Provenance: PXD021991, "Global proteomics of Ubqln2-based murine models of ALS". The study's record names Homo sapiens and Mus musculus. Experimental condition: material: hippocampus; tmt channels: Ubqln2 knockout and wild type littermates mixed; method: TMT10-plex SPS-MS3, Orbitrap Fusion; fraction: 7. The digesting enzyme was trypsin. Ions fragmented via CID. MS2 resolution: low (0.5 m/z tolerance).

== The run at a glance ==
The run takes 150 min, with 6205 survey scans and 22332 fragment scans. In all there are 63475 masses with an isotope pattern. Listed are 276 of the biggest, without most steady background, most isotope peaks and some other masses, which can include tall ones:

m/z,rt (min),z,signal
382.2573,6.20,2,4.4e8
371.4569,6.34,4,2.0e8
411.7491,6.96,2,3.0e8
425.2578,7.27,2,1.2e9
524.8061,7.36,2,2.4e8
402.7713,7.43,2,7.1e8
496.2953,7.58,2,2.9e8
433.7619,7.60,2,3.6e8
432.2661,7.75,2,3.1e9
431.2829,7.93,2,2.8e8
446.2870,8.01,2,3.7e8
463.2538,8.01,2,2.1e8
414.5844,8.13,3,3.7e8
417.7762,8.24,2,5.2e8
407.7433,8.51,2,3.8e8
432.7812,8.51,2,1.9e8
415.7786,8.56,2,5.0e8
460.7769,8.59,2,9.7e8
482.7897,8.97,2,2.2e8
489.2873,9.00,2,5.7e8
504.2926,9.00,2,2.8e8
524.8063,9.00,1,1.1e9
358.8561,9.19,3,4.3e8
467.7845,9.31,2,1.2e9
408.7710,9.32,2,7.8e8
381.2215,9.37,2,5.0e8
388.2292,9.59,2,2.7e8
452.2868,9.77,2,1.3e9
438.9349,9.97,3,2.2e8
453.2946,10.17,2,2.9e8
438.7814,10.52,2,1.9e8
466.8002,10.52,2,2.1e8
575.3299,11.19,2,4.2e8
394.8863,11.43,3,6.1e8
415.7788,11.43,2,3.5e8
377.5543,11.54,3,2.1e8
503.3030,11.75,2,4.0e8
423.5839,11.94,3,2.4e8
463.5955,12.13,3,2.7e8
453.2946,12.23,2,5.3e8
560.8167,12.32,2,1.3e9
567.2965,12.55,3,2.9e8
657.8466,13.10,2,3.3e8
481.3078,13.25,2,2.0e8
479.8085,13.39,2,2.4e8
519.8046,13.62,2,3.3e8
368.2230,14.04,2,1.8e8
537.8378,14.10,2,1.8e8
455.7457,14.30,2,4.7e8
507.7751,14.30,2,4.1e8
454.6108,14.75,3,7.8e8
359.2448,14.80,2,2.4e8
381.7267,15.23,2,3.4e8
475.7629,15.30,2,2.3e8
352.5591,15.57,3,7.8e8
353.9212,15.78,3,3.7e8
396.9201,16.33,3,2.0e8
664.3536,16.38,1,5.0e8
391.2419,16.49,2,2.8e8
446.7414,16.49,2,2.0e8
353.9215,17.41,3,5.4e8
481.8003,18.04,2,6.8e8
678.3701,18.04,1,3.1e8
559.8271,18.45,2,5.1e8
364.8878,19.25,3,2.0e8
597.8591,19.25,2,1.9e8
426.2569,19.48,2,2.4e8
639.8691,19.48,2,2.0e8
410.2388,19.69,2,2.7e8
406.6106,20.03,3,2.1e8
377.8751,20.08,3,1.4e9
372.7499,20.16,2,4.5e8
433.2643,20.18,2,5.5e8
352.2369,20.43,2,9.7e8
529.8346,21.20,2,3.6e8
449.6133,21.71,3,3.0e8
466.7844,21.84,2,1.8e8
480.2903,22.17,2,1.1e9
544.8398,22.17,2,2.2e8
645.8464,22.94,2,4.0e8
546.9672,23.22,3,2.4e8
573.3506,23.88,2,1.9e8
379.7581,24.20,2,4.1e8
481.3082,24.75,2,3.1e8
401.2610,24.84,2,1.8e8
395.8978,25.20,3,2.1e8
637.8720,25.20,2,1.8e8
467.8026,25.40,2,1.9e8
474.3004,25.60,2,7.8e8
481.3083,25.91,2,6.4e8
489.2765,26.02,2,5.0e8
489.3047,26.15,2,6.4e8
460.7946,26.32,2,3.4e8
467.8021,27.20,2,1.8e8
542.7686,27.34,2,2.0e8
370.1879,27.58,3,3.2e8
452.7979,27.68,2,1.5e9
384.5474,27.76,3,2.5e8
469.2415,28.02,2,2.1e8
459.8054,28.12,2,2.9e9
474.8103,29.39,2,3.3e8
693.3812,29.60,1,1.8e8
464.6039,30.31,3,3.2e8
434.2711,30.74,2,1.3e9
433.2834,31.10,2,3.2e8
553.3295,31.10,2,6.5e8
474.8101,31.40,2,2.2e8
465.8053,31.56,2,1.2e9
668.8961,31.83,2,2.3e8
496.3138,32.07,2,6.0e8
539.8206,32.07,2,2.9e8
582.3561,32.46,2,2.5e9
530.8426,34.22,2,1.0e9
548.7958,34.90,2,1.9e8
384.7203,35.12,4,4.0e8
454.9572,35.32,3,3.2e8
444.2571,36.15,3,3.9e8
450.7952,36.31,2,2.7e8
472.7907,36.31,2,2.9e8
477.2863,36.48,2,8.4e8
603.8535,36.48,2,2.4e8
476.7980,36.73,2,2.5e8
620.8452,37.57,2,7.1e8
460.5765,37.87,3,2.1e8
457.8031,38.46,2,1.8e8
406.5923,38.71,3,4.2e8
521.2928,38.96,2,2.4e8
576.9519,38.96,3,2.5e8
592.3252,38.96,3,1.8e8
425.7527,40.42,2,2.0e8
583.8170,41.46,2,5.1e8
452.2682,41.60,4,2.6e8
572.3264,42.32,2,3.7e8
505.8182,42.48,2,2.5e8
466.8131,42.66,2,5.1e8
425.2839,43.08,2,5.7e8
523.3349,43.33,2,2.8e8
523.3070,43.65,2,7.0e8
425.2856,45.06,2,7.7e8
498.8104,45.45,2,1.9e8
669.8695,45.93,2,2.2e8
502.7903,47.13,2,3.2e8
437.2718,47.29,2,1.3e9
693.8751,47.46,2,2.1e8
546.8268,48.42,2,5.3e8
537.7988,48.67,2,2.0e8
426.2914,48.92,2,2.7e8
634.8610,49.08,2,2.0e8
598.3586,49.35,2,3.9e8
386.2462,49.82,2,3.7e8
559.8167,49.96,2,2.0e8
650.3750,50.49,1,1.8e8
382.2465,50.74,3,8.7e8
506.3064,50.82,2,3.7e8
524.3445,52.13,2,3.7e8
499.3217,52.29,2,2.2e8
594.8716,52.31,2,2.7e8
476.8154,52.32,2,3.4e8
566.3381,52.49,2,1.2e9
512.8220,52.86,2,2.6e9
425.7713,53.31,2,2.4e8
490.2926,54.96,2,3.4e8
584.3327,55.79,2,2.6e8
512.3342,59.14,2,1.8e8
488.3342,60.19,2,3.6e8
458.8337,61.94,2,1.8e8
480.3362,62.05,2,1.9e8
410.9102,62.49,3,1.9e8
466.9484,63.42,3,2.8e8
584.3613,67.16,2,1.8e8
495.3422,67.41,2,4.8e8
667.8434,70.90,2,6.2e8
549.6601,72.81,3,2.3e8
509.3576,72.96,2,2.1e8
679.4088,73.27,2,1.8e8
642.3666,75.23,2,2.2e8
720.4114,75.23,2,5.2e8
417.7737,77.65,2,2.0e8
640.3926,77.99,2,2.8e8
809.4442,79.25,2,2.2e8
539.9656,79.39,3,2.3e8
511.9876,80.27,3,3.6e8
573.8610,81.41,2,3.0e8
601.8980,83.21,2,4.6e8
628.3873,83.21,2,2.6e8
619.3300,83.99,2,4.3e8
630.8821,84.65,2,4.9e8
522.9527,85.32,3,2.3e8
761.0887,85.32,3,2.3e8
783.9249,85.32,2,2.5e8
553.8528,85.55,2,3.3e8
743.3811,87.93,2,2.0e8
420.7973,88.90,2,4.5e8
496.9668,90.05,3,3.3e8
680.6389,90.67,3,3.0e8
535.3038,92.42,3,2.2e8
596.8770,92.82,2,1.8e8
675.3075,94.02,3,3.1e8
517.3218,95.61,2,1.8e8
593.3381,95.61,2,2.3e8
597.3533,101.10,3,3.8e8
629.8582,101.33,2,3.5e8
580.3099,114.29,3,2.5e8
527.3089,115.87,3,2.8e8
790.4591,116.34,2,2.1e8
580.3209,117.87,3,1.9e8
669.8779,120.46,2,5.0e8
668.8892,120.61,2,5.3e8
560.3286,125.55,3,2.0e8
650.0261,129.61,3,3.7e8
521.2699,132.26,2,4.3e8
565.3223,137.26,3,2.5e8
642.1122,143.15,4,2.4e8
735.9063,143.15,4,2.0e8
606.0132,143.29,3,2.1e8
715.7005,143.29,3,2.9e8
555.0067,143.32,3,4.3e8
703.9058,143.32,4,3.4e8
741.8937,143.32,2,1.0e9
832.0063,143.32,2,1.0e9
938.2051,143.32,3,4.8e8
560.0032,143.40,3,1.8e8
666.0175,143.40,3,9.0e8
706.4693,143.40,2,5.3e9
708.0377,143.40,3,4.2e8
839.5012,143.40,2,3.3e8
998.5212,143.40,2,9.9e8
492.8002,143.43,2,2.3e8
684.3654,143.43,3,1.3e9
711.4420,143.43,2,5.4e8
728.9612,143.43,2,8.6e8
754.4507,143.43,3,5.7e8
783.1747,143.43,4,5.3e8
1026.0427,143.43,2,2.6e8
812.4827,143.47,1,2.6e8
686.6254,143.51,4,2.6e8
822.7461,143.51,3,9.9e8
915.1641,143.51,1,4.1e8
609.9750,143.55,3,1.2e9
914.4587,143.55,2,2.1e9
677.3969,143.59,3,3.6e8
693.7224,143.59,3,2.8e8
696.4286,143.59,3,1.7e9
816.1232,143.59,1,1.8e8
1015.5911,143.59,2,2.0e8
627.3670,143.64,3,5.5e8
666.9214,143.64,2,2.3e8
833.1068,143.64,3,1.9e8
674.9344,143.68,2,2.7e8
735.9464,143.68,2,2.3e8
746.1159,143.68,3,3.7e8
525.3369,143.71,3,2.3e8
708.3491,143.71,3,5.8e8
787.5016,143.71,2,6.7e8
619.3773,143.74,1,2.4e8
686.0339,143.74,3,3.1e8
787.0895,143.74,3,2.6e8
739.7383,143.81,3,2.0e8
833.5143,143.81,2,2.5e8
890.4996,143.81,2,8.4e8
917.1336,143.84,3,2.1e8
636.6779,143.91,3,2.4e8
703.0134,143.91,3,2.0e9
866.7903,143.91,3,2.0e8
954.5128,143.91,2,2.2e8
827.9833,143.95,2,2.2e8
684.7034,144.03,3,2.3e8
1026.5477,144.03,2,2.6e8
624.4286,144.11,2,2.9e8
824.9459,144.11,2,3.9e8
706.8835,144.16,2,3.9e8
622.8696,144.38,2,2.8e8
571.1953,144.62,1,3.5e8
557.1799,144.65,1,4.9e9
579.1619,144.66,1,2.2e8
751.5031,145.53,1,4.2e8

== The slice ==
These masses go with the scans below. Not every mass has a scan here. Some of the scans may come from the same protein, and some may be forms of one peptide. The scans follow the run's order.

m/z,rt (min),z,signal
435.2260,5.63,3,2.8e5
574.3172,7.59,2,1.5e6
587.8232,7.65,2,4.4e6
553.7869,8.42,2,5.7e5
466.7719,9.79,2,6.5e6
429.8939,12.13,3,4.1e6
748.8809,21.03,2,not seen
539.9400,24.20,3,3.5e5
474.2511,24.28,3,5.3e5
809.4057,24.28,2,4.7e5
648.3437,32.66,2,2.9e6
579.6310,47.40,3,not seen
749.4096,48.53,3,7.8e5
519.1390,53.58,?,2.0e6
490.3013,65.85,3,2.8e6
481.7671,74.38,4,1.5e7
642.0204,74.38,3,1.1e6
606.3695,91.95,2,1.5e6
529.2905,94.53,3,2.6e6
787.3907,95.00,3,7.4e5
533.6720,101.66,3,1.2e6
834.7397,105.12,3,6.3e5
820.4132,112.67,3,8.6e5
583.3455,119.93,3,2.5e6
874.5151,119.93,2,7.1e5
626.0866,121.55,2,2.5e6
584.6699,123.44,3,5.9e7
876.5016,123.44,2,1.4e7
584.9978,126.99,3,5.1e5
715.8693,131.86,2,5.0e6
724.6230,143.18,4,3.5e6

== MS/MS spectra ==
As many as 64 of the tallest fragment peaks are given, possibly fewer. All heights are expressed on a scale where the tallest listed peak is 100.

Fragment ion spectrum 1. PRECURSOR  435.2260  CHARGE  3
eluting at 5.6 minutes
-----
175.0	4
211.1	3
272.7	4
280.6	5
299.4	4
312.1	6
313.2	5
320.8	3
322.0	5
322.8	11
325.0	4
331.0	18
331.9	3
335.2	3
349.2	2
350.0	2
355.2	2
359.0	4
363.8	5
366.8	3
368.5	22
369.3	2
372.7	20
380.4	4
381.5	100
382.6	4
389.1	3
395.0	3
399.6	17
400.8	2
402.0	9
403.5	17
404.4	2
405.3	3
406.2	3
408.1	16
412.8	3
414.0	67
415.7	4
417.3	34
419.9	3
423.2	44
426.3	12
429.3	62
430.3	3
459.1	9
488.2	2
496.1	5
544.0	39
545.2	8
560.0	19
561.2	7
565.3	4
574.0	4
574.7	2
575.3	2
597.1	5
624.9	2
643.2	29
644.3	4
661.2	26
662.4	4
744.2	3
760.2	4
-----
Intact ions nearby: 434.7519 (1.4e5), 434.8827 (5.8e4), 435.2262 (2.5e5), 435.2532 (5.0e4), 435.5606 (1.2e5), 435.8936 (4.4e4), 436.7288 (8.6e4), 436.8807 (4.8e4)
Candidate: (+229.16)-EGQVTTM(+15.99)HR [secure, 99%]
Source protein: ATP-dependent RNA helicase SUPV3L1, mitochondrial (Supv3l1, Q80YD1)
Fragment matches: y1 = 175.0 | y4²⁺ = 280.6 | y2 = 312.1 | y5²⁺ = 331.0 | b1 = 359.0 | b5²⁺ = 372.7 | b6-H2O²⁺ = 414.0 | b6²⁺ = 423.2 | prec-H2O³⁺ = 429.3 | y3 = 459.1 | b3 = 544.0 | b3+i = 545.2 | y4 = 560.0 | y4+i = 561.2 | b4 = 643.2 | b4+i = 644.3 | y5 = 661.2 | y5+i = 662.4 | b5 = 744.2 | y6 = 760.2

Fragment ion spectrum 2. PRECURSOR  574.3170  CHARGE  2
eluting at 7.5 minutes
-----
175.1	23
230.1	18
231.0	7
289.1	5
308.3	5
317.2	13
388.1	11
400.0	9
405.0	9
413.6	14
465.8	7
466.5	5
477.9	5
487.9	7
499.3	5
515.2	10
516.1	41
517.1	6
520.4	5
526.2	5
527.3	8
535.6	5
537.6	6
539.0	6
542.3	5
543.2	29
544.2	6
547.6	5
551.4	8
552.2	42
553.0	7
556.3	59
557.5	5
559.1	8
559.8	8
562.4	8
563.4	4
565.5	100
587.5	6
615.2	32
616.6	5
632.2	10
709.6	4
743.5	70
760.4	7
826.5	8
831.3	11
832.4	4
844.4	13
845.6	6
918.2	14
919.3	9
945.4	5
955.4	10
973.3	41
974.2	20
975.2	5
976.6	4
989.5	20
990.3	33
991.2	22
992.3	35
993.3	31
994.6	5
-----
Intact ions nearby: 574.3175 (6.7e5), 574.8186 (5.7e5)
Candidate: (+229.16)-SAQVQTER [secure, 99%]
Source protein: Rootletin (Crocc, Q8CJ40)
Fragment matches: y1 = 175.1 | a1 = 289.1 | b1 = 317.2 | b2 = 388.1 | y3 = 405.0 | b3-NH3 = 499.3 | y4-H2O = 515.2 | b3 = 516.1 | b3+i = 517.1 | prec-H2O²⁺ = 565.5 | b4 = 615.2 | y5 = 632.2 | b5 = 743.5 | y6 = 760.4 | b6-H2O = 826.5 | y7 = 831.3 | y7+i = 832.4 | b6 = 844.4 | a7 = 945.4 | b7-H2O = 955.4 | b7 = 973.3 | b7+i = 974.2

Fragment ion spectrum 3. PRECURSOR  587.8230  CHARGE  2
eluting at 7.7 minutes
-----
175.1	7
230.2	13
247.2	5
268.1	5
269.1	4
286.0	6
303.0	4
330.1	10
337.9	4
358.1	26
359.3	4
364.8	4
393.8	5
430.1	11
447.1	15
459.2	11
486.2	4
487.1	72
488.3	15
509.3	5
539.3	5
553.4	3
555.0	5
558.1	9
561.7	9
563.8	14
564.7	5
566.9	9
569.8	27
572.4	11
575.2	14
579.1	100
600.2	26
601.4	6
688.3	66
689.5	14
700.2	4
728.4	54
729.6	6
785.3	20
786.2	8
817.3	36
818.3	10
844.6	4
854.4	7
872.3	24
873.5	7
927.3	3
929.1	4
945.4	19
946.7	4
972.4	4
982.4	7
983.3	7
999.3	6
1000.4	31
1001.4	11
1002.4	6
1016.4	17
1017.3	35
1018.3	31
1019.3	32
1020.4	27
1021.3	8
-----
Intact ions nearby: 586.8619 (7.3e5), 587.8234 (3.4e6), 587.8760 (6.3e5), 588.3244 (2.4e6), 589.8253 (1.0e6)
Candidate: (+229.16)-QELQGSQR [secure, 99%]
Source protein: Rootletin (Crocc, Q8CJ40)
Fragment matches: y1 = 175.1 | y2-NH3 = 286.0 | y2 = 303.0 | a1 = 330.1 | b1 = 358.1 | b1+i = 359.3 | y4-NH3 = 430.1 | y4 = 447.1 | a2 = 459.2 | b2 = 487.1 | y5-NH3 = 558.1 | y5 = 575.2 | prec-H2O²⁺ = 579.1 | b3 = 600.2 | b3+i = 601.4 | y6 = 688.3 | b4 = 728.4 | b4+i = 729.6 | b5 = 785.3 | b5+i = 786.2 | y7 = 817.3 | y7+i = 818.3 | b6-H2O = 854.4 | b6 = 872.3 | b6+i = 873.5 | a7 = 972.4 | b7-H2O = 982.4 | b7 = 1000.4 | b7+i = 1001.4

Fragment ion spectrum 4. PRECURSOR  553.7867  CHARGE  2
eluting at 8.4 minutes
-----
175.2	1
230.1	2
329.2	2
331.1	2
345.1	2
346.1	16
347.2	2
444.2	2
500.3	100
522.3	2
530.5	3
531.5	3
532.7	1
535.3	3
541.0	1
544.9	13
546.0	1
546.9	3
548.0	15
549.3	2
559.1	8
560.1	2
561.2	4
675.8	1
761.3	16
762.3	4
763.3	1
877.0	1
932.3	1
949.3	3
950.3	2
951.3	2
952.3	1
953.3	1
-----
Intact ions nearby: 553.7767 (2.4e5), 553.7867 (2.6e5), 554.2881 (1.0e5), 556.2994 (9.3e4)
Candidate: (+229.16)-TLDSDNGR [secure, 98%]
Source protein: Rootletin (Crocc, Q8CJ40)
Fragment matches: y3 = 346.1 | b2 = 444.2 | prec-H2O²⁺ = 544.9 | y5 = 548.0 | b3 = 559.1 | b3+i = 560.1 | b5 = 761.3 | b5+i = 762.3

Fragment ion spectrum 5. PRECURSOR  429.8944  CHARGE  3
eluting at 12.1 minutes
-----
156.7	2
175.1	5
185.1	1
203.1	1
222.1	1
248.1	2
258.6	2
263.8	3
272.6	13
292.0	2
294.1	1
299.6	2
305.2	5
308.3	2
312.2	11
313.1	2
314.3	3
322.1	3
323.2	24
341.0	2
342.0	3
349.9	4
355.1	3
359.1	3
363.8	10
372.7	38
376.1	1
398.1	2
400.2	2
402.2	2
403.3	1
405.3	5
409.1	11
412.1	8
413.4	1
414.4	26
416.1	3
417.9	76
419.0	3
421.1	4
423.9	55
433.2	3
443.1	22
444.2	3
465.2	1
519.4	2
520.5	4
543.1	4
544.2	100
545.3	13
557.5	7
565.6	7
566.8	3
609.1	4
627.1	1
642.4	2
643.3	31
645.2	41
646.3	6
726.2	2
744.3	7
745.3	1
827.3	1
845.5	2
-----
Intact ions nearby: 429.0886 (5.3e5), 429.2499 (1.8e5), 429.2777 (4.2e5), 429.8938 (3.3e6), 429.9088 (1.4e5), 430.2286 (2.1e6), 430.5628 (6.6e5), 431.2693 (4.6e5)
Compared with scan 1, the neutral mass is about 15.99 Da lighter. Shared peaks include scan 1's b1, b4, y1 and y2. Moved by the same mass, divided by the ion's charge: that scan's y3 to 443.1, y4²⁺ to 272.6, y5 to 645.2, y5²⁺ to 323.2.
Candidate: (+229.16)-EGQVTTMHR [secure, 99%]
Source protein: ATP-dependent RNA helicase SUPV3L1, mitochondrial (Supv3l1, Q80YD1)
Fragment matches: y1 = 175.1 | y4²⁺ = 272.6 | y2 = 312.2 | b4²⁺ = 322.1 | y5²⁺ = 323.2 | b1 = 359.1 | b5-H2O²⁺ or y6-H2O²⁺ = 363.8 | y6²⁺ or b5²⁺ = 372.7 | b2-H2O = 398.1 | b6-H2O²⁺ = 414.4 | b2 = 416.1 | prec-H2O³⁺ = 423.9 | y3 = 443.1 | y3+i = 444.2 | y4 or b3 = 544.2 | b4 = 643.3 | y5 = 645.2 | y5+i = 646.3

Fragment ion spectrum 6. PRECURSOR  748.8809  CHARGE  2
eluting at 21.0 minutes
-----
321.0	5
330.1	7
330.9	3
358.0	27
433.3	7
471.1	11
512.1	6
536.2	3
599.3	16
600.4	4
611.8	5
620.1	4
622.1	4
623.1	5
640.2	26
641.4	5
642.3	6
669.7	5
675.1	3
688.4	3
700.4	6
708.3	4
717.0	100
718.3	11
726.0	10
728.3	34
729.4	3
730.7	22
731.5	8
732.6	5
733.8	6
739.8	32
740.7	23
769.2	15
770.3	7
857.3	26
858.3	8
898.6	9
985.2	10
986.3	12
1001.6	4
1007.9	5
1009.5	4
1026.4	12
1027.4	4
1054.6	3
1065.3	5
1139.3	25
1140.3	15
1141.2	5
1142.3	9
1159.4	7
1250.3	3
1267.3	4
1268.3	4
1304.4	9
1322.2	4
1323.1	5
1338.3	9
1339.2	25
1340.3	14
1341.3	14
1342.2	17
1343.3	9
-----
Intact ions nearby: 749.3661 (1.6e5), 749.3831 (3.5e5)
Candidate: (+229.16)-QLQEEQSSYR [secure, 99%]
Source protein: Rootletin (Crocc, Q8CJ40)
Fragment matches: a1 = 330.1 | b1 = 358.0 | b2 = 471.1 | y4 = 512.1 | b3 = 599.3 | b3+i = 600.4 | y5-H2O = 622.1 | y5-NH3 = 623.1 | y5 = 640.2 | y5+i = 641.4 | a4 = 700.4 | b4 = 728.3 | b4+i = 729.4 | prec-H2O²⁺ = 739.8 | y6 = 769.2 | y6+i = 770.3 | b5 = 857.3 | b5+i = 858.3 | b6 = 985.2 | y8-NH3 = 1009.5 | y8 = 1026.4 | y8+i = 1027.4 | b7-H2O = 1054.6 | y9 = 1139.3 | y9+i = 1140.3 | b8 = 1159.4

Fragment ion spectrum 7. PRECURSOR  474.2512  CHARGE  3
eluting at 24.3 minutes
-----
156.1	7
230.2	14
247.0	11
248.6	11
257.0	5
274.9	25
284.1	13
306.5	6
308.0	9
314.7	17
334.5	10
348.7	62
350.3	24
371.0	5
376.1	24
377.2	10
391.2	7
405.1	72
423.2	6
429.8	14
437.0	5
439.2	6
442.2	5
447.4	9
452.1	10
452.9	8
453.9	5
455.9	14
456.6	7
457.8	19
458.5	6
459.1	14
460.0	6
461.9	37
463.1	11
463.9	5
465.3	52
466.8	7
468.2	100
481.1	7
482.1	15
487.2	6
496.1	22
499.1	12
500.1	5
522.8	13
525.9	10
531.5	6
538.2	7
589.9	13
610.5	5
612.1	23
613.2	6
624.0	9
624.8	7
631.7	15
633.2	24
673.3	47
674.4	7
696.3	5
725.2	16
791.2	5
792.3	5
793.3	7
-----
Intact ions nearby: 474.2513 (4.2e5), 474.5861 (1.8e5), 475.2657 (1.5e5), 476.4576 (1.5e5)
Candidate: (+229.16)-EHAELLQQSH [secure, 99%]
Source protein: E3 ubiquitin-protein ligase LRSAM1 (Lrsam1, Q80ZI6)
Fragment matches: b2²⁺ = 248.6 | b3²⁺ = 284.1 | y5²⁺ = 306.5 | b4²⁺ = 348.7 | y3 = 371.0 | b5²⁺ = 405.1 | b6²⁺ = 461.9 | y4-H2O = 481.1 | y4-NH3 = 482.1 | b2 = 496.1 | y4 = 499.1 | y4+i = 500.1 | b7²⁺ = 525.9 | b8²⁺ = 589.9 | y5 = 612.1 | y5+i = 613.2 | b9²⁺ = 633.2 | b4 = 696.3 | y6 = 725.2

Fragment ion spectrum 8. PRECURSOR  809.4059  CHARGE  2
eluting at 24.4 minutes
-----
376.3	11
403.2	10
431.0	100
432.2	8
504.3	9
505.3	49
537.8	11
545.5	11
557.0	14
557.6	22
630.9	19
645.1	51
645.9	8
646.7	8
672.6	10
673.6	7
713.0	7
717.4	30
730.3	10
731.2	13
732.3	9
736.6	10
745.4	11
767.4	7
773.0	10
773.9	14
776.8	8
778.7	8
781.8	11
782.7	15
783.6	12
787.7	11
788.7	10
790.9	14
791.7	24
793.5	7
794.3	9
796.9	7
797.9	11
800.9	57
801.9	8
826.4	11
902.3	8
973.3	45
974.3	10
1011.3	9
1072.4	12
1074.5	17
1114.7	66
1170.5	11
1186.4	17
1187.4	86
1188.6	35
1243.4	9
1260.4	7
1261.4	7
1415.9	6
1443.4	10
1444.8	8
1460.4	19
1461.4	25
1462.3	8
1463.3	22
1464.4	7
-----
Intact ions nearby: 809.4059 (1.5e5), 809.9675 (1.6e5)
Candidate: (+229.16)-N(+0.98)SLQQGDVDGAQR [probable, 90%]
Source protein: Proline-rich transmembrane protein 2 (Prrt2, E9PUL5)
Fragment matches: y4 = 431.0 | y6 = 645.1 | y6+i = 645.9 | b7 = 973.3 | b7+i = 974.3 | b8 = 1072.4 | y11 = 1186.4 | b9 = 1187.4 | b9+i = 1188.6

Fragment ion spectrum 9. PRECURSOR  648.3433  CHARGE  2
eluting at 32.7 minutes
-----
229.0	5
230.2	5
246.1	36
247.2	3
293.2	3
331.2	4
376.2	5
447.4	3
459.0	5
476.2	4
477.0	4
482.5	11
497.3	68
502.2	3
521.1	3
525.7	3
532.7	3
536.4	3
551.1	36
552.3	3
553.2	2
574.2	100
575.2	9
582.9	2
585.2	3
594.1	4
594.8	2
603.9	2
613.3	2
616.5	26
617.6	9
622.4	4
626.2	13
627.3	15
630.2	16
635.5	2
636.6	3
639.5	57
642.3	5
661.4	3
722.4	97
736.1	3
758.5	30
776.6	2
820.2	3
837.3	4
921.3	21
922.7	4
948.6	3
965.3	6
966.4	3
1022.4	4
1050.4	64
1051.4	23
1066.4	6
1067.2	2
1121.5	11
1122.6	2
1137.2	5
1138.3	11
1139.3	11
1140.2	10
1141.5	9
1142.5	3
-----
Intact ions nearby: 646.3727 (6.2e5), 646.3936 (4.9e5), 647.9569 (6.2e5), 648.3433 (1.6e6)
Candidate: (+229.16)-TQDALYEAR [secure, 99%]
Source protein: Voltage-dependent N-type calcium channel subunit alpha-1B (Cacna1b, O55017)
Fragment matches: y2-NH3 = 229.0 | y2 = 246.1 | b1 = 331.2 | b3 = 574.2 | b3+i = 575.2 | b4-H2O = 627.3 | prec-H2O²⁺ = 639.5 | y6 = 722.4 | b5 = 758.5 | y7 = 837.3 | b6 = 921.3 | y8 = 965.3 | y8+i = 966.4 | b7 = 1050.4 | b7+i = 1051.4 | b8 = 1121.5 | b8+i = 1122.6

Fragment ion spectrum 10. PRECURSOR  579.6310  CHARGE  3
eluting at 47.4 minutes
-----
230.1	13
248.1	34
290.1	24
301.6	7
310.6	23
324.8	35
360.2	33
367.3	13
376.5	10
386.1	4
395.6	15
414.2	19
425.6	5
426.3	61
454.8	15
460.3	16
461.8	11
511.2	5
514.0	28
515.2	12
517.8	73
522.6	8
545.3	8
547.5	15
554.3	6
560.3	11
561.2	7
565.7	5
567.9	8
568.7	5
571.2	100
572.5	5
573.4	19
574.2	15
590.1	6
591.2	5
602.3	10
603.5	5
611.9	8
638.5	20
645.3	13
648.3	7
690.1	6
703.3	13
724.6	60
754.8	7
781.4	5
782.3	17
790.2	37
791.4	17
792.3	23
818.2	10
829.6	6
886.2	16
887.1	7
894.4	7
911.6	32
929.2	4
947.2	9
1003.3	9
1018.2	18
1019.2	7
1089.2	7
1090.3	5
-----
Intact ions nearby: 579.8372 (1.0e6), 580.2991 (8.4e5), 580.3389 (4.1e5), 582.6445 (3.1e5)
Candidate: (+229.16)-AIPHAAEDIQGDDR [secure, 99%]
Source protein: Platelet-activating factor acetylhydrolase IB subunit alpha2 (Pafah1b2, Q61206)
Fragment matches: y2 = 290.1 | b4²⁺ = 324.8 | b5²⁺ = 360.2 | a2 = 386.1 | b6²⁺ = 395.6 | b2 = 414.2 | b7²⁺ = 460.3 | b3 = 511.2 | b8²⁺ = 517.8 | y10²⁺ = 545.3 | y5 = 590.1 | b10²⁺ = 638.5 | b4 = 648.3 | y6 = 703.3 | b12²⁺ = 724.6 | b13²⁺ = 782.3 | b6 = 790.2 | y7 = 818.2 | y8 = 947.2 | y9 = 1018.2 | y9+i = 1019.2 | y10 = 1089.2 | y10+i = 1090.3

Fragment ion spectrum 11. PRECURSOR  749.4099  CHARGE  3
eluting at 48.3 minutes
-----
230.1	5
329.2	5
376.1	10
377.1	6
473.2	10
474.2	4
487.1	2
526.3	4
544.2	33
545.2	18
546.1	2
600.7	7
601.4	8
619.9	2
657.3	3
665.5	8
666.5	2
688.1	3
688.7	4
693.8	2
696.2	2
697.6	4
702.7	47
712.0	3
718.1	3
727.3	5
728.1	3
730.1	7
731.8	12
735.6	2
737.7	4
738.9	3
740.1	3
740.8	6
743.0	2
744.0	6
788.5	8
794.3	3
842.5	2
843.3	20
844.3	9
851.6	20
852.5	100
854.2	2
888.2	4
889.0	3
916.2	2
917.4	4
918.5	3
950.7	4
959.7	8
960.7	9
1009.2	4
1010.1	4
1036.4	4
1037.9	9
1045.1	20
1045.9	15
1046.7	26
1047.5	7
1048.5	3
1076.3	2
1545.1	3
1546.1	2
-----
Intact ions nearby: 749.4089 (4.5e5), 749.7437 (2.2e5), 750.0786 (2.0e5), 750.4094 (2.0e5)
Candidate: (+229.16)-VSENEEEK(+229.16)PSDAPK(+229.16) [secure, 99%]
Source protein: [F-actin]-monooxygenase MICAL3 (Mical3, Q8CJ19)
Fragment matches: b1 = 329.2 | y1 = 376.1 | y2 = 473.2 | y2+i = 474.2 | y3-H2O = 526.3 | y3 = 544.2 | y7²⁺ = 600.7 | y8²⁺ = 665.5 | b8²⁺ = 702.7 | y6 = 843.3 | y6+i = 844.3 | y11²⁺ = 851.6 | b6 = 917.4 | y13²⁺ = 959.7

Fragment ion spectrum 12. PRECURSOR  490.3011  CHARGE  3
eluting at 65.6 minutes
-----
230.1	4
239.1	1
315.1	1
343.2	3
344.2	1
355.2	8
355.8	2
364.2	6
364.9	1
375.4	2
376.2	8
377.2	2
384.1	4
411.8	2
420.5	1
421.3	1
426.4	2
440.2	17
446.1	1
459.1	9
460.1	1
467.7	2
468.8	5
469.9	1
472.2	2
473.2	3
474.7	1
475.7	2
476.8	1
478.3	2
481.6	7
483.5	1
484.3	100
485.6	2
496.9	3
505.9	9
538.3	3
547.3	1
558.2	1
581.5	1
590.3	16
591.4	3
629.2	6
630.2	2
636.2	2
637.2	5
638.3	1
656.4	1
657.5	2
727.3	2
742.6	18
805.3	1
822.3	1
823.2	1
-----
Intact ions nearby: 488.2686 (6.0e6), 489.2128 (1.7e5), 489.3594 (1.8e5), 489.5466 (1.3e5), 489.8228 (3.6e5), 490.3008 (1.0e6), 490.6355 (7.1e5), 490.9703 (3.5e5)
Candidate: (+229.16)-NDVAIHTLK(+229.16) [secure, 99%]
Source protein: T-cell immunomodulatory protein (Itfg1, Q99KW9)
Fragment matches: y4-H2O²⁺ = 355.2 | y4²⁺ = 364.2 | y1 = 376.2 | y1+i = 377.2 | b6²⁺ = 440.2 | b2 = 459.1 | b2+i = 460.1 | y2-NH3 = 472.2 | prec-H2O³⁺ = 484.3 | y7-H2O²⁺ = 496.9 | y7²⁺ = 505.9 | b8-H2O²⁺ = 538.3 | y3 = 590.3 | y3+i = 591.4 | b4 = 629.2 | b4+i = 630.2

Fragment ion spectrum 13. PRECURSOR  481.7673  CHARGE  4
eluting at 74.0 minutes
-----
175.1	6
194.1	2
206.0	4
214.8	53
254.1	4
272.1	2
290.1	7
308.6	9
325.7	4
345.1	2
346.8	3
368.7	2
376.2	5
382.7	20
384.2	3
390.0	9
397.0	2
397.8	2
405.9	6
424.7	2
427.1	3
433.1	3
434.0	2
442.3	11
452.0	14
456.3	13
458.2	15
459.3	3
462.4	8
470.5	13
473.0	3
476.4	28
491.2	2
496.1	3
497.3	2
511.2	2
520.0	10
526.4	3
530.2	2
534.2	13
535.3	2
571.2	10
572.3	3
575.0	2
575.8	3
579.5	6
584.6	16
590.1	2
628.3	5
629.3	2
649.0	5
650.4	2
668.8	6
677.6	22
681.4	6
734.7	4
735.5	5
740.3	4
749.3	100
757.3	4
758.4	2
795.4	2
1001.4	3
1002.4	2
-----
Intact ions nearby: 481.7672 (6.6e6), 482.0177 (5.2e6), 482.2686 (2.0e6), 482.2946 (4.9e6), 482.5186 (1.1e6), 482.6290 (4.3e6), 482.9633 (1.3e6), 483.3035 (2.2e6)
Candidate: (+229.16)-DLLGEEDIPREPRR [secure, 99%]
Source protein: Disks large homolog 4 (Dlg4, Q62108)
Fragment matches: y1 = 175.1 | y3²⁺ = 214.8 | y7³⁺ = 308.6 | b1 = 345.1 | y9³⁺ = 390.0 | y11³⁺ = 452.0 | b2 = 458.2 | b2+i = 459.3 | y7²⁺ = 462.4 | y8²⁺ = 520.0 | b3 = 571.2 | b3+i = 572.3 | y9²⁺ = 584.6 | b4 = 628.3 | b4+i = 629.3 | y10²⁺ = 649.0 | y11²⁺ = 677.6 | b11²⁺ = 749.3 | b5 = 757.3 | b5+i = 758.4 | b7 = 1001.4 | b7+i = 1002.4

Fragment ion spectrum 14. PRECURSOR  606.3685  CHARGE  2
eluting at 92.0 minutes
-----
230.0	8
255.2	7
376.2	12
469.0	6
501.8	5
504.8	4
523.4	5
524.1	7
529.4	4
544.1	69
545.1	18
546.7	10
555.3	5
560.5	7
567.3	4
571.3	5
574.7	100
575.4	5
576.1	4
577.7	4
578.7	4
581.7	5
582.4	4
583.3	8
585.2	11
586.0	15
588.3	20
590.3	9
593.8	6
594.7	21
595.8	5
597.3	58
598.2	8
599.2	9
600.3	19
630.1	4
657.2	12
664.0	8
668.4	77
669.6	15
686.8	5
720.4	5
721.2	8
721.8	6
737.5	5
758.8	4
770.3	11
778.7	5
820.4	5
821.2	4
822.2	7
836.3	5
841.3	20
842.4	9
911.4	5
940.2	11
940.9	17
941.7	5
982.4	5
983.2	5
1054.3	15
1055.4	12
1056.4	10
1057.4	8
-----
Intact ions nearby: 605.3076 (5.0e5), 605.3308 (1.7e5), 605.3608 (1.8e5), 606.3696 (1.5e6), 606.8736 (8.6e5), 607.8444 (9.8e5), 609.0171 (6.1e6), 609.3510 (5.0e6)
Candidate: (+229.16)-AQDLLAVPR [probable, 95%]
Source protein: E3 ubiquitin-protein ligase LRSAM1 (Lrsam1, Q80ZI6)
Fragment matches: b3 = 544.1 | b3+i = 545.1 | y5 = 555.3 | prec-H2O²⁺ = 597.3 | b4 = 657.2 | y6 = 668.4 | y6+i = 669.6 | b5 = 770.3 | b6 = 841.3 | b6+i = 842.4 | y8 = 911.4

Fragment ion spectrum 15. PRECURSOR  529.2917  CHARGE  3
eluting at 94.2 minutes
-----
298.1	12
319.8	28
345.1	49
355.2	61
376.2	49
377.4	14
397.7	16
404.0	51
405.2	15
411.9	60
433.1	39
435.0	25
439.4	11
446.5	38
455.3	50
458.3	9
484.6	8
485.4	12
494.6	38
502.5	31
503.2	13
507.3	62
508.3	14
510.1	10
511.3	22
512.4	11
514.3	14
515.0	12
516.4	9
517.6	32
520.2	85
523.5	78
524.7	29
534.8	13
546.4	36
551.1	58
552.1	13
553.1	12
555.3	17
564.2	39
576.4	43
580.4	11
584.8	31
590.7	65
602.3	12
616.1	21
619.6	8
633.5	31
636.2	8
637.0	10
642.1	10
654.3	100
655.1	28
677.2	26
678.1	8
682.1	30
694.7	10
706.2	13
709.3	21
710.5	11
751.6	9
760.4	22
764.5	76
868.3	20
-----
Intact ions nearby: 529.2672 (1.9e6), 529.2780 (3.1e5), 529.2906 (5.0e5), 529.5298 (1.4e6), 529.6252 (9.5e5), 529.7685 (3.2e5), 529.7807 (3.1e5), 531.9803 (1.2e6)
Candidate: (+229.16)-HSLAAISLEMER [secure, 99%]
Source protein: Rootletin (Crocc, Q8CJ40)
Fragment matches: b4²⁺ = 319.8 | b5²⁺ = 355.2 | b6²⁺ = 411.9 | y3 = 435.0 | y7²⁺ = 439.4 | b7²⁺ = 455.3 | prec-H2O³⁺ = 523.5 | y4 = 564.2 | b9²⁺ = 576.4 | b10²⁺ = 642.1 | y5 = 677.2 | y5+i = 678.1 | b5 = 709.3 | b5+i = 710.5 | y6 = 764.5

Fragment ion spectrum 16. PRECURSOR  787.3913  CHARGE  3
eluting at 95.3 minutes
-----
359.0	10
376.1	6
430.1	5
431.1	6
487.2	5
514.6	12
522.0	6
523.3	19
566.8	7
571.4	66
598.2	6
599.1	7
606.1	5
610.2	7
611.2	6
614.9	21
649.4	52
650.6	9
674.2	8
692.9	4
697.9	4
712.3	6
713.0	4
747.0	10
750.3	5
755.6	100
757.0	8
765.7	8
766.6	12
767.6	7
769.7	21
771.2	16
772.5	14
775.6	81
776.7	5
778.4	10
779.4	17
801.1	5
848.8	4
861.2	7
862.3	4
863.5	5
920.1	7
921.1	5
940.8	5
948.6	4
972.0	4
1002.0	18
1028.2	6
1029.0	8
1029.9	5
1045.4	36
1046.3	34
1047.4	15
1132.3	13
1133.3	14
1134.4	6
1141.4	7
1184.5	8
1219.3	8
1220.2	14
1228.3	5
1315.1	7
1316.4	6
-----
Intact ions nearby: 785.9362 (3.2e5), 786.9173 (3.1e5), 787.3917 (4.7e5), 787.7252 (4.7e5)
Candidate: (+229.16)-EAPAGGSGDGLSSPSPLEYSPR [secure, 99%]
Source protein: Rootletin (Crocc, Q8CJ40)
Fragment matches: y3 or b1 = 359.0 | b2 = 430.1 | y7²⁺ = 431.1 | y4 = 522.0 | y9²⁺ = 523.3 | b11²⁺ = 571.4 | b4 = 598.2 | y11²⁺ = 610.2 | b12²⁺ = 614.9 | b13-H2O²⁺ = 649.4 | b6 = 712.3 | b15²⁺ = 750.3 | a7 = 771.2 | y7 = 861.2 | y7+i = 862.3 | y9 = 1045.4 | y10 = 1132.3 | b11 = 1141.4 | y11 = 1219.3 | b12 = 1228.3

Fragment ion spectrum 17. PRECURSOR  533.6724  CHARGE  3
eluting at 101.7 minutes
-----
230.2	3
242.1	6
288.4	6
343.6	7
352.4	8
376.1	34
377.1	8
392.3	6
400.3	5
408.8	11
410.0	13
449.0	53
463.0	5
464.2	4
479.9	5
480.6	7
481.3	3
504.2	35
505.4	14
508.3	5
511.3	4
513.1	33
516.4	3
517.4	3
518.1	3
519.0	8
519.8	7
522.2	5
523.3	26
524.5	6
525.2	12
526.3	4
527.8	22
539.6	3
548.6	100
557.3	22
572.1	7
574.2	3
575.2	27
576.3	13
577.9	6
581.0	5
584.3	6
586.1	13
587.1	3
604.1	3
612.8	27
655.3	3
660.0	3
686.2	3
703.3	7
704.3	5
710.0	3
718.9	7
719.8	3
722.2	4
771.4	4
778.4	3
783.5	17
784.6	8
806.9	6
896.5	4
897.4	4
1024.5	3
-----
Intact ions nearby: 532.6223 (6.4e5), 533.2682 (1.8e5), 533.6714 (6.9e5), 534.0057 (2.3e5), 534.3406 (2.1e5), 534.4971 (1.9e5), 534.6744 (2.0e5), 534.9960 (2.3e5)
Candidate: (+229.16)-LLQAQLQAQK(+229.16) [secure, 99%]
Source protein: Pre-B-cell leukemia transcription factor-interacting protein 1 (Pbxip1, Q3TVI8)
Fragment matches: y4²⁺ = 352.4 | y1 = 376.1 | y1+i = 377.1 | b5²⁺ = 392.3 | y5²⁺ = 408.8 | b6²⁺ = 449.0 | y2 = 504.2 | y2+i = 505.4 | y7²⁺ = 508.3 | b7²⁺ = 513.1 | prec-H2O³⁺ = 527.8 | b8²⁺ = 548.6 | y3-H2O = 557.3 | y3 = 575.2 | y3+i = 576.3 | b3 = 584.3 | b9²⁺ = 612.8 | b4 = 655.3 | y4 = 703.3 | b5 = 783.5 | b5+i = 784.6 | b6 = 896.5 | b7 = 1024.5

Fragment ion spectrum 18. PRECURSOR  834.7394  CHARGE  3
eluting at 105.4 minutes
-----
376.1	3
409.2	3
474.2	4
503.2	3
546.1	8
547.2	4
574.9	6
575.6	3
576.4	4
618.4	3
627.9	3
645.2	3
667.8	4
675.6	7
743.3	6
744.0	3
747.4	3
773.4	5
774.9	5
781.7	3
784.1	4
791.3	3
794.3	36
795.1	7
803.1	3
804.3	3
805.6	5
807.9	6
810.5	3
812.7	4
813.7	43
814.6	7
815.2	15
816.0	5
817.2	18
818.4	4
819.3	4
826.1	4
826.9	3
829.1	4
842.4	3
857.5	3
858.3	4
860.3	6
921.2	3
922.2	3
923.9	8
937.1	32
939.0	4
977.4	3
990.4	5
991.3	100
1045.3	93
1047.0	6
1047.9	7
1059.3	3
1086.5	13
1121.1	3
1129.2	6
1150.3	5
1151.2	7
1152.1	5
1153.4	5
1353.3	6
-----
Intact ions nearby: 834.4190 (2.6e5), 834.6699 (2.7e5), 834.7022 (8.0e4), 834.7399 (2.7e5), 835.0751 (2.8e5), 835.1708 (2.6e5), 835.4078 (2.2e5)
Candidate: (+229.16)-EDSVLSYETVTQM(+15.99)EVHYAR [secure, 99%]
Source protein: Disks large homolog 4 (Dlg4, Q62108)
Fragment matches: y3 = 409.2 | b2 = 474.2 | y4 = 546.1 | y5 = 645.2 | b5 = 773.4 | b6-H2O = 842.4 | b6 = 860.3 | y9 = 1150.3

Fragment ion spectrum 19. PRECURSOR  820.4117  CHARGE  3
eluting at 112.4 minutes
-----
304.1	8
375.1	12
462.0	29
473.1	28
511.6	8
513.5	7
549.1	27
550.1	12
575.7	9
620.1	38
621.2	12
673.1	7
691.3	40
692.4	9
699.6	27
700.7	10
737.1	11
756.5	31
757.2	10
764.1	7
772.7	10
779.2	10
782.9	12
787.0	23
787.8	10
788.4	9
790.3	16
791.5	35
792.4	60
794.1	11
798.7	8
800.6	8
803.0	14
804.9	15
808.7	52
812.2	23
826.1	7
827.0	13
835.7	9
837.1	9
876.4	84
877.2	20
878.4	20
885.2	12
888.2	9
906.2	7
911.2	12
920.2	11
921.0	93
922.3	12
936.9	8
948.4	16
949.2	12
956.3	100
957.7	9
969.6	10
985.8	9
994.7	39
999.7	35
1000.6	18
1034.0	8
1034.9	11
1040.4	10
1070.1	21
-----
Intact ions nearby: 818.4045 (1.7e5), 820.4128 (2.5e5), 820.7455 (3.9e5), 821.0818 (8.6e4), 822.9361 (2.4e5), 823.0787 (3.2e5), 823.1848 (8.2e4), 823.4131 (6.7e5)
Candidate: (+229.16)-GALQDGPTADAN(+0.98)GLASVAASSAER [probable, 85%]
Source protein: [F-actin]-monooxygenase MICAL3 (Mical3, Q8CJ19)
Fragment matches: y2 = 304.1 | y3 = 375.1 | y4 = 462.0 | y5 = 549.1 | y5+i = 550.1 | y6 = 620.1 | y6+i = 621.2 | y7-H2O = 673.1 | y7 = 691.3 | y7+i = 692.4 | b13²⁺ = 699.6 | b14²⁺ = 756.5 | b15-H2O²⁺ = 782.9 | y8 = 790.3 | b15²⁺ = 792.4 | y10 = 948.4 | y10+i = 949.2 | b19²⁺ = 956.3 | y21²⁺ = 994.7 | b20²⁺ = 999.7 | b21-H2O²⁺ = 1034.0 | b9 = 1040.4

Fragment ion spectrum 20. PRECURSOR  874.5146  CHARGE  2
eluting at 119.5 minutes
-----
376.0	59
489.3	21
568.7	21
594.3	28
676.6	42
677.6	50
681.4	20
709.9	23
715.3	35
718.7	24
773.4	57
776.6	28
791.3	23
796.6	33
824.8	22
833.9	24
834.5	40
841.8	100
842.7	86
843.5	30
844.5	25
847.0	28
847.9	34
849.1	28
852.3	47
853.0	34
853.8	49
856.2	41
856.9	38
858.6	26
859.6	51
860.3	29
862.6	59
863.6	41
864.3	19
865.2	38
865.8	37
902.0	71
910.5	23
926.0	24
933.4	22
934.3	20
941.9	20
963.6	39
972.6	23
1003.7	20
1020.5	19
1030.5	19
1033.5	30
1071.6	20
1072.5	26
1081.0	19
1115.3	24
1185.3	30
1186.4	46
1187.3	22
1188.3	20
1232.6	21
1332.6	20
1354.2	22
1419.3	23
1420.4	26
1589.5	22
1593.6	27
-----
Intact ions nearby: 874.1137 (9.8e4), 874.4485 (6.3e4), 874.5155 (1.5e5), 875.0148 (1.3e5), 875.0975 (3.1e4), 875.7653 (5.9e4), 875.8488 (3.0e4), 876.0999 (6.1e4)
Candidate: (+229.16)-VSGLEEQVSTLK(+229.16) [secure, 99%]
Source protein: Rootletin (Crocc, Q8CJ40)
Fragment matches: y1 = 376.0 | y2 = 489.3 | y4 = 677.6 | b5 = 715.3 | y5 = 776.6 | prec-H2O²⁺ = 865.2 | b7 = 972.6 | y7 = 1033.5 | b8 = 1071.6 | y10 = 1332.6

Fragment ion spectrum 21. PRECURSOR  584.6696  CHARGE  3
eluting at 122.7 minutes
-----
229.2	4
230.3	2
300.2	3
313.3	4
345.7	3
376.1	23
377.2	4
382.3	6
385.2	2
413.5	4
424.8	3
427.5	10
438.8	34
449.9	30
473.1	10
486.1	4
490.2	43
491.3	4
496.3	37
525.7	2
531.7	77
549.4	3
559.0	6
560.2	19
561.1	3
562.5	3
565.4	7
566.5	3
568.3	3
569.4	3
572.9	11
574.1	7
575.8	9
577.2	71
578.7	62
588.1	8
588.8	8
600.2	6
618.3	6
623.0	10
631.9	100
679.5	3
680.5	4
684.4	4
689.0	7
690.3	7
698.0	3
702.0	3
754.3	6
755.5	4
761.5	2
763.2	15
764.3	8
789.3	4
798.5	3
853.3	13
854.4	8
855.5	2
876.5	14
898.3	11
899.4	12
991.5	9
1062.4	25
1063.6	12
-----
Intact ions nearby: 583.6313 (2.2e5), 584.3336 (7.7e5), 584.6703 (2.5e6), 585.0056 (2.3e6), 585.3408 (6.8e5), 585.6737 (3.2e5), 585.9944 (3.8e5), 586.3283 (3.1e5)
Candidate: (+229.16)-ELQYIDAISNK(+229.16) [secure, 99%]
Source protein: BAR/IMD domain-containing adapter protein 2 (Baiap2, Q8BKX1)
Fragment matches: y1 = 376.1 | y1+i = 377.2 | y6²⁺ or b5²⁺ = 438.8 | y2-NH3 = 473.1 | y2 = 490.2 | y2+i = 491.3 | b6²⁺ = 496.3 | b7²⁺ = 531.7 | y3-NH3 = 560.2 | y3-NH3+i = 561.1 | y3 = 577.2 | prec-H2O³⁺ = 578.7 | b8²⁺ = 588.1 | b3 = 600.2 | b9-H2O²⁺ = 623.0 | b9²⁺ = 631.9 | y4 = 690.3 | y5 = 761.5 | b4 = 763.2 | b4+i = 764.3 | y6 or b5 = 876.5 | b6 = 991.5 | b7 = 1062.4

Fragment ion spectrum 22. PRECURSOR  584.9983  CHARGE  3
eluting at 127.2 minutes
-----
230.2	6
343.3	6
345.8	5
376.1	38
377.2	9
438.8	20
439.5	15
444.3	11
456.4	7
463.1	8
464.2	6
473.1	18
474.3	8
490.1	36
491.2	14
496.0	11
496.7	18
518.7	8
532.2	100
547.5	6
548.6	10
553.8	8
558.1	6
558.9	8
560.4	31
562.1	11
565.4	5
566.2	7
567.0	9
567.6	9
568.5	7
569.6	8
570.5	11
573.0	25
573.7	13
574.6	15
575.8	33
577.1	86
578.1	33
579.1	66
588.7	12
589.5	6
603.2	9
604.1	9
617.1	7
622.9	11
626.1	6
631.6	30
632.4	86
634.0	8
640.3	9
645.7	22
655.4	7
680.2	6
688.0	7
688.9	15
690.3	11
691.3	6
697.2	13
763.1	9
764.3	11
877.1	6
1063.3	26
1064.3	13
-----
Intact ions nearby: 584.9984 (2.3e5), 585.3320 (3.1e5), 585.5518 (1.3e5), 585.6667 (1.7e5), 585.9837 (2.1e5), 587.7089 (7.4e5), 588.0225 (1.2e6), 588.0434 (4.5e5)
Against scan 21, this peptide measures about 0.99 Da heavier. The peaks in common include scan 21's b6²⁺, b7²⁺, b9²⁺, y1, y2, y3 and y4.
Candidate: (+229.16)-ELQ(+0.98)YIDAISNK(+229.16) [favoured, 70%]
Source protein: BAR/IMD domain-containing adapter protein 2 (Baiap2, Q8BKX1), if the peptide is right
Fragment matches: y4²⁺ = 345.8 | y1 = 376.1 | y1+i = 377.2 | y6²⁺ = 438.8 | b5²⁺ = 439.5 | y2-NH3 = 473.1 | y2 = 490.1 | y2+i = 491.2 | b6²⁺ = 496.7 | b7²⁺ = 532.2 | y3 = 577.1 | y3+i = 578.1 | prec-H2O³⁺ = 579.1 | b8²⁺ = 588.7 | b9²⁺ = 632.4 | b10-H2O²⁺ = 680.2 | y4 = 690.3 | y4+i = 691.3 | b4 = 764.3 | b5 = 877.1 | b7 = 1063.3 | b7+i = 1064.3

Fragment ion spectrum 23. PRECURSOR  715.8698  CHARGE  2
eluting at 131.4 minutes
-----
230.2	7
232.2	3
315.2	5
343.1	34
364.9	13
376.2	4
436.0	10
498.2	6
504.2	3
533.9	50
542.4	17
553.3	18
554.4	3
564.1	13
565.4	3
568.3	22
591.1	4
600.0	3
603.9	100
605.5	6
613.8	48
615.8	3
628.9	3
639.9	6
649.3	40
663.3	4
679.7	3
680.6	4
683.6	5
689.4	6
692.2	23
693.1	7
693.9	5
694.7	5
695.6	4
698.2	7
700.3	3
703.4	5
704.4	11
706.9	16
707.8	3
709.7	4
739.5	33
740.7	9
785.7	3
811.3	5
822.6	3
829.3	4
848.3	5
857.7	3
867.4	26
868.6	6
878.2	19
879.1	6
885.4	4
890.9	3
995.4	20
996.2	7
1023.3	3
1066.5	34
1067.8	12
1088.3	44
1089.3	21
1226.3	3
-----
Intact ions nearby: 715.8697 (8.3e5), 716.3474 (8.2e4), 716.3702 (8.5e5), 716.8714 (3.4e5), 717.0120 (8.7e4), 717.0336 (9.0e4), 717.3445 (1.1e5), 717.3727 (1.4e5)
Candidate: (+229.16)-LPLWQQAC(+57.02)AD [secure, 99%]
Source protein: BAR/IMD domain-containing adapter protein 2 (Baiap2, Q8BKX1)
Fragment matches: a1 = 315.2 | b1 = 343.1 | y3 = 364.9 | y4 = 436.0 | b3 = 553.3 | b3+i = 554.4 | y5 = 564.1 | y6 = 692.2 | y6+i = 693.1 | prec-H2O²⁺ = 706.9 | b4 = 739.5 | b5 = 867.4 | y7 = 878.2 | y7+i = 879.1 | b6 = 995.4 | b6+i = 996.2 | b7 = 1066.5 | y9 = 1088.3 | y9+i = 1089.3

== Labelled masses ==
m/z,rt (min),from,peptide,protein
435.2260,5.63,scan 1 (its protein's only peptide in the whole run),(+229.16)-EGQVTTM(+15.99)HR,Supv3l1 (rests on one peptide)
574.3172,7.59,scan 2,(+229.16)-SAQVQTER,Crocc
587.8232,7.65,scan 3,(+229.16)-QELQGSQR,Crocc
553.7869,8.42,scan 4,(+229.16)-TLDSDNGR,Crocc
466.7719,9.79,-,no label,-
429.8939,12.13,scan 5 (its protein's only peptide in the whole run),(+229.16)-EGQVTTMHR,Supv3l1 (rests on one peptide)
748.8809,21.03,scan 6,(+229.16)-QLQEEQSSYR,Crocc
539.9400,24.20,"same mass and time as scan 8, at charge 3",(+229.16)-N(+0.98)SLQQGDVDGAQR,Prrt2
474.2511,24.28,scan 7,(+229.16)-EHAELLQQSH,Lrsam1
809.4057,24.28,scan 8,(+229.16)-N(+0.98)SLQQGDVDGAQR,Prrt2
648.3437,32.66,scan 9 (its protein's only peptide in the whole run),(+229.16)-TQDALYEAR,Cacna1b (rests on one peptide)
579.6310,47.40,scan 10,(+229.16)-AIPHAAEDIQGDDR,Pafah1b2
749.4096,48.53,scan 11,(+229.16)-VSENEEEK(+229.16)PSDAPK(+229.16),Mical3
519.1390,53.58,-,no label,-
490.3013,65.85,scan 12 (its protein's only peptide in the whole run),(+229.16)-NDVAIHTLK(+229.16),Itfg1 (rests on one peptide)
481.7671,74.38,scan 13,(+229.16)-DLLGEEDIPREPRR,Dlg4
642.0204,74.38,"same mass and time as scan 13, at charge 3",(+229.16)-DLLGEEDIPREPRR,Dlg4
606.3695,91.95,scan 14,(+229.16)-AQDLLAVPR,Lrsam1
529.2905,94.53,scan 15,(+229.16)-HSLAAISLEMER,Crocc
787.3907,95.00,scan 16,(+229.16)-EAPAGGSGDGLSSPSPLEYSPR,Crocc
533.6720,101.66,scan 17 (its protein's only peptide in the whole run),(+229.16)-LLQAQLQAQK(+229.16),Pbxip1 (rests on one peptide)
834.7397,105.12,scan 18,(+229.16)-EDSVLSYETVTQM(+15.99)EVHYAR,Dlg4
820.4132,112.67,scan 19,(+229.16)-GALQDGPTADAN(+0.98)GLASVAASSAER,Mical3
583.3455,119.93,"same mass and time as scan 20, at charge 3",(+229.16)-VSGLEEQVSTLK(+229.16),Crocc
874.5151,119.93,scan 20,(+229.16)-VSGLEEQVSTLK(+229.16),Crocc
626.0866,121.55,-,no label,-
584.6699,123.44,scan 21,(+229.16)-ELQYIDAISNK(+229.16),Baiap2
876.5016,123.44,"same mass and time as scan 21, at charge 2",(+229.16)-ELQYIDAISNK(+229.16),Baiap2
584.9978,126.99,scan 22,(+229.16)-ELQ(+0.98)YIDAISNK(+229.16) (uncertain),"Baiap2, if the peptide is right"
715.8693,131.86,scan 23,(+229.16)-LPLWQQAC(+57.02)AD,Baiap2
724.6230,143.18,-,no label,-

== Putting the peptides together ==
- Scans 2, 3, 4, 6, 15, 16 and 20: 7 peptides of Rootletin (Crocc, Q8CJ40). These scans cover residues 149-158, 1084-1095, 1292-1299, 1344-1351, 1457-1478, 1955-1962 and 1975-1986 of its 2009 residues.
- Scans 7 and 14: 2 peptides of E3 ubiquitin-protein ligase LRSAM1 (Lrsam1, Q80ZI6). These scans cover residues 280-289 and 626-634 of its 727 residues.
- Scans 11 and 19: 2 peptides of [F-actin]-monooxygenase MICAL3 (Mical3, Q8CJ19). These scans cover residues 843-866 and 1130-1143 of its 1993 residues.
- Scans 13 and 18: 2 peptides of Disks large homolog 4 (Dlg4, Q62108). These scans cover residues 300-313 and 517-535 of its 724 residues.
- Scans 21 and 23: 2 peptides of BAR/IMD domain-containing adapter protein 2 (Baiap2, Q8BKX1). These scans cover residues 161-171 and 223-232 of its 535 residues. Scan 22 may belong here too.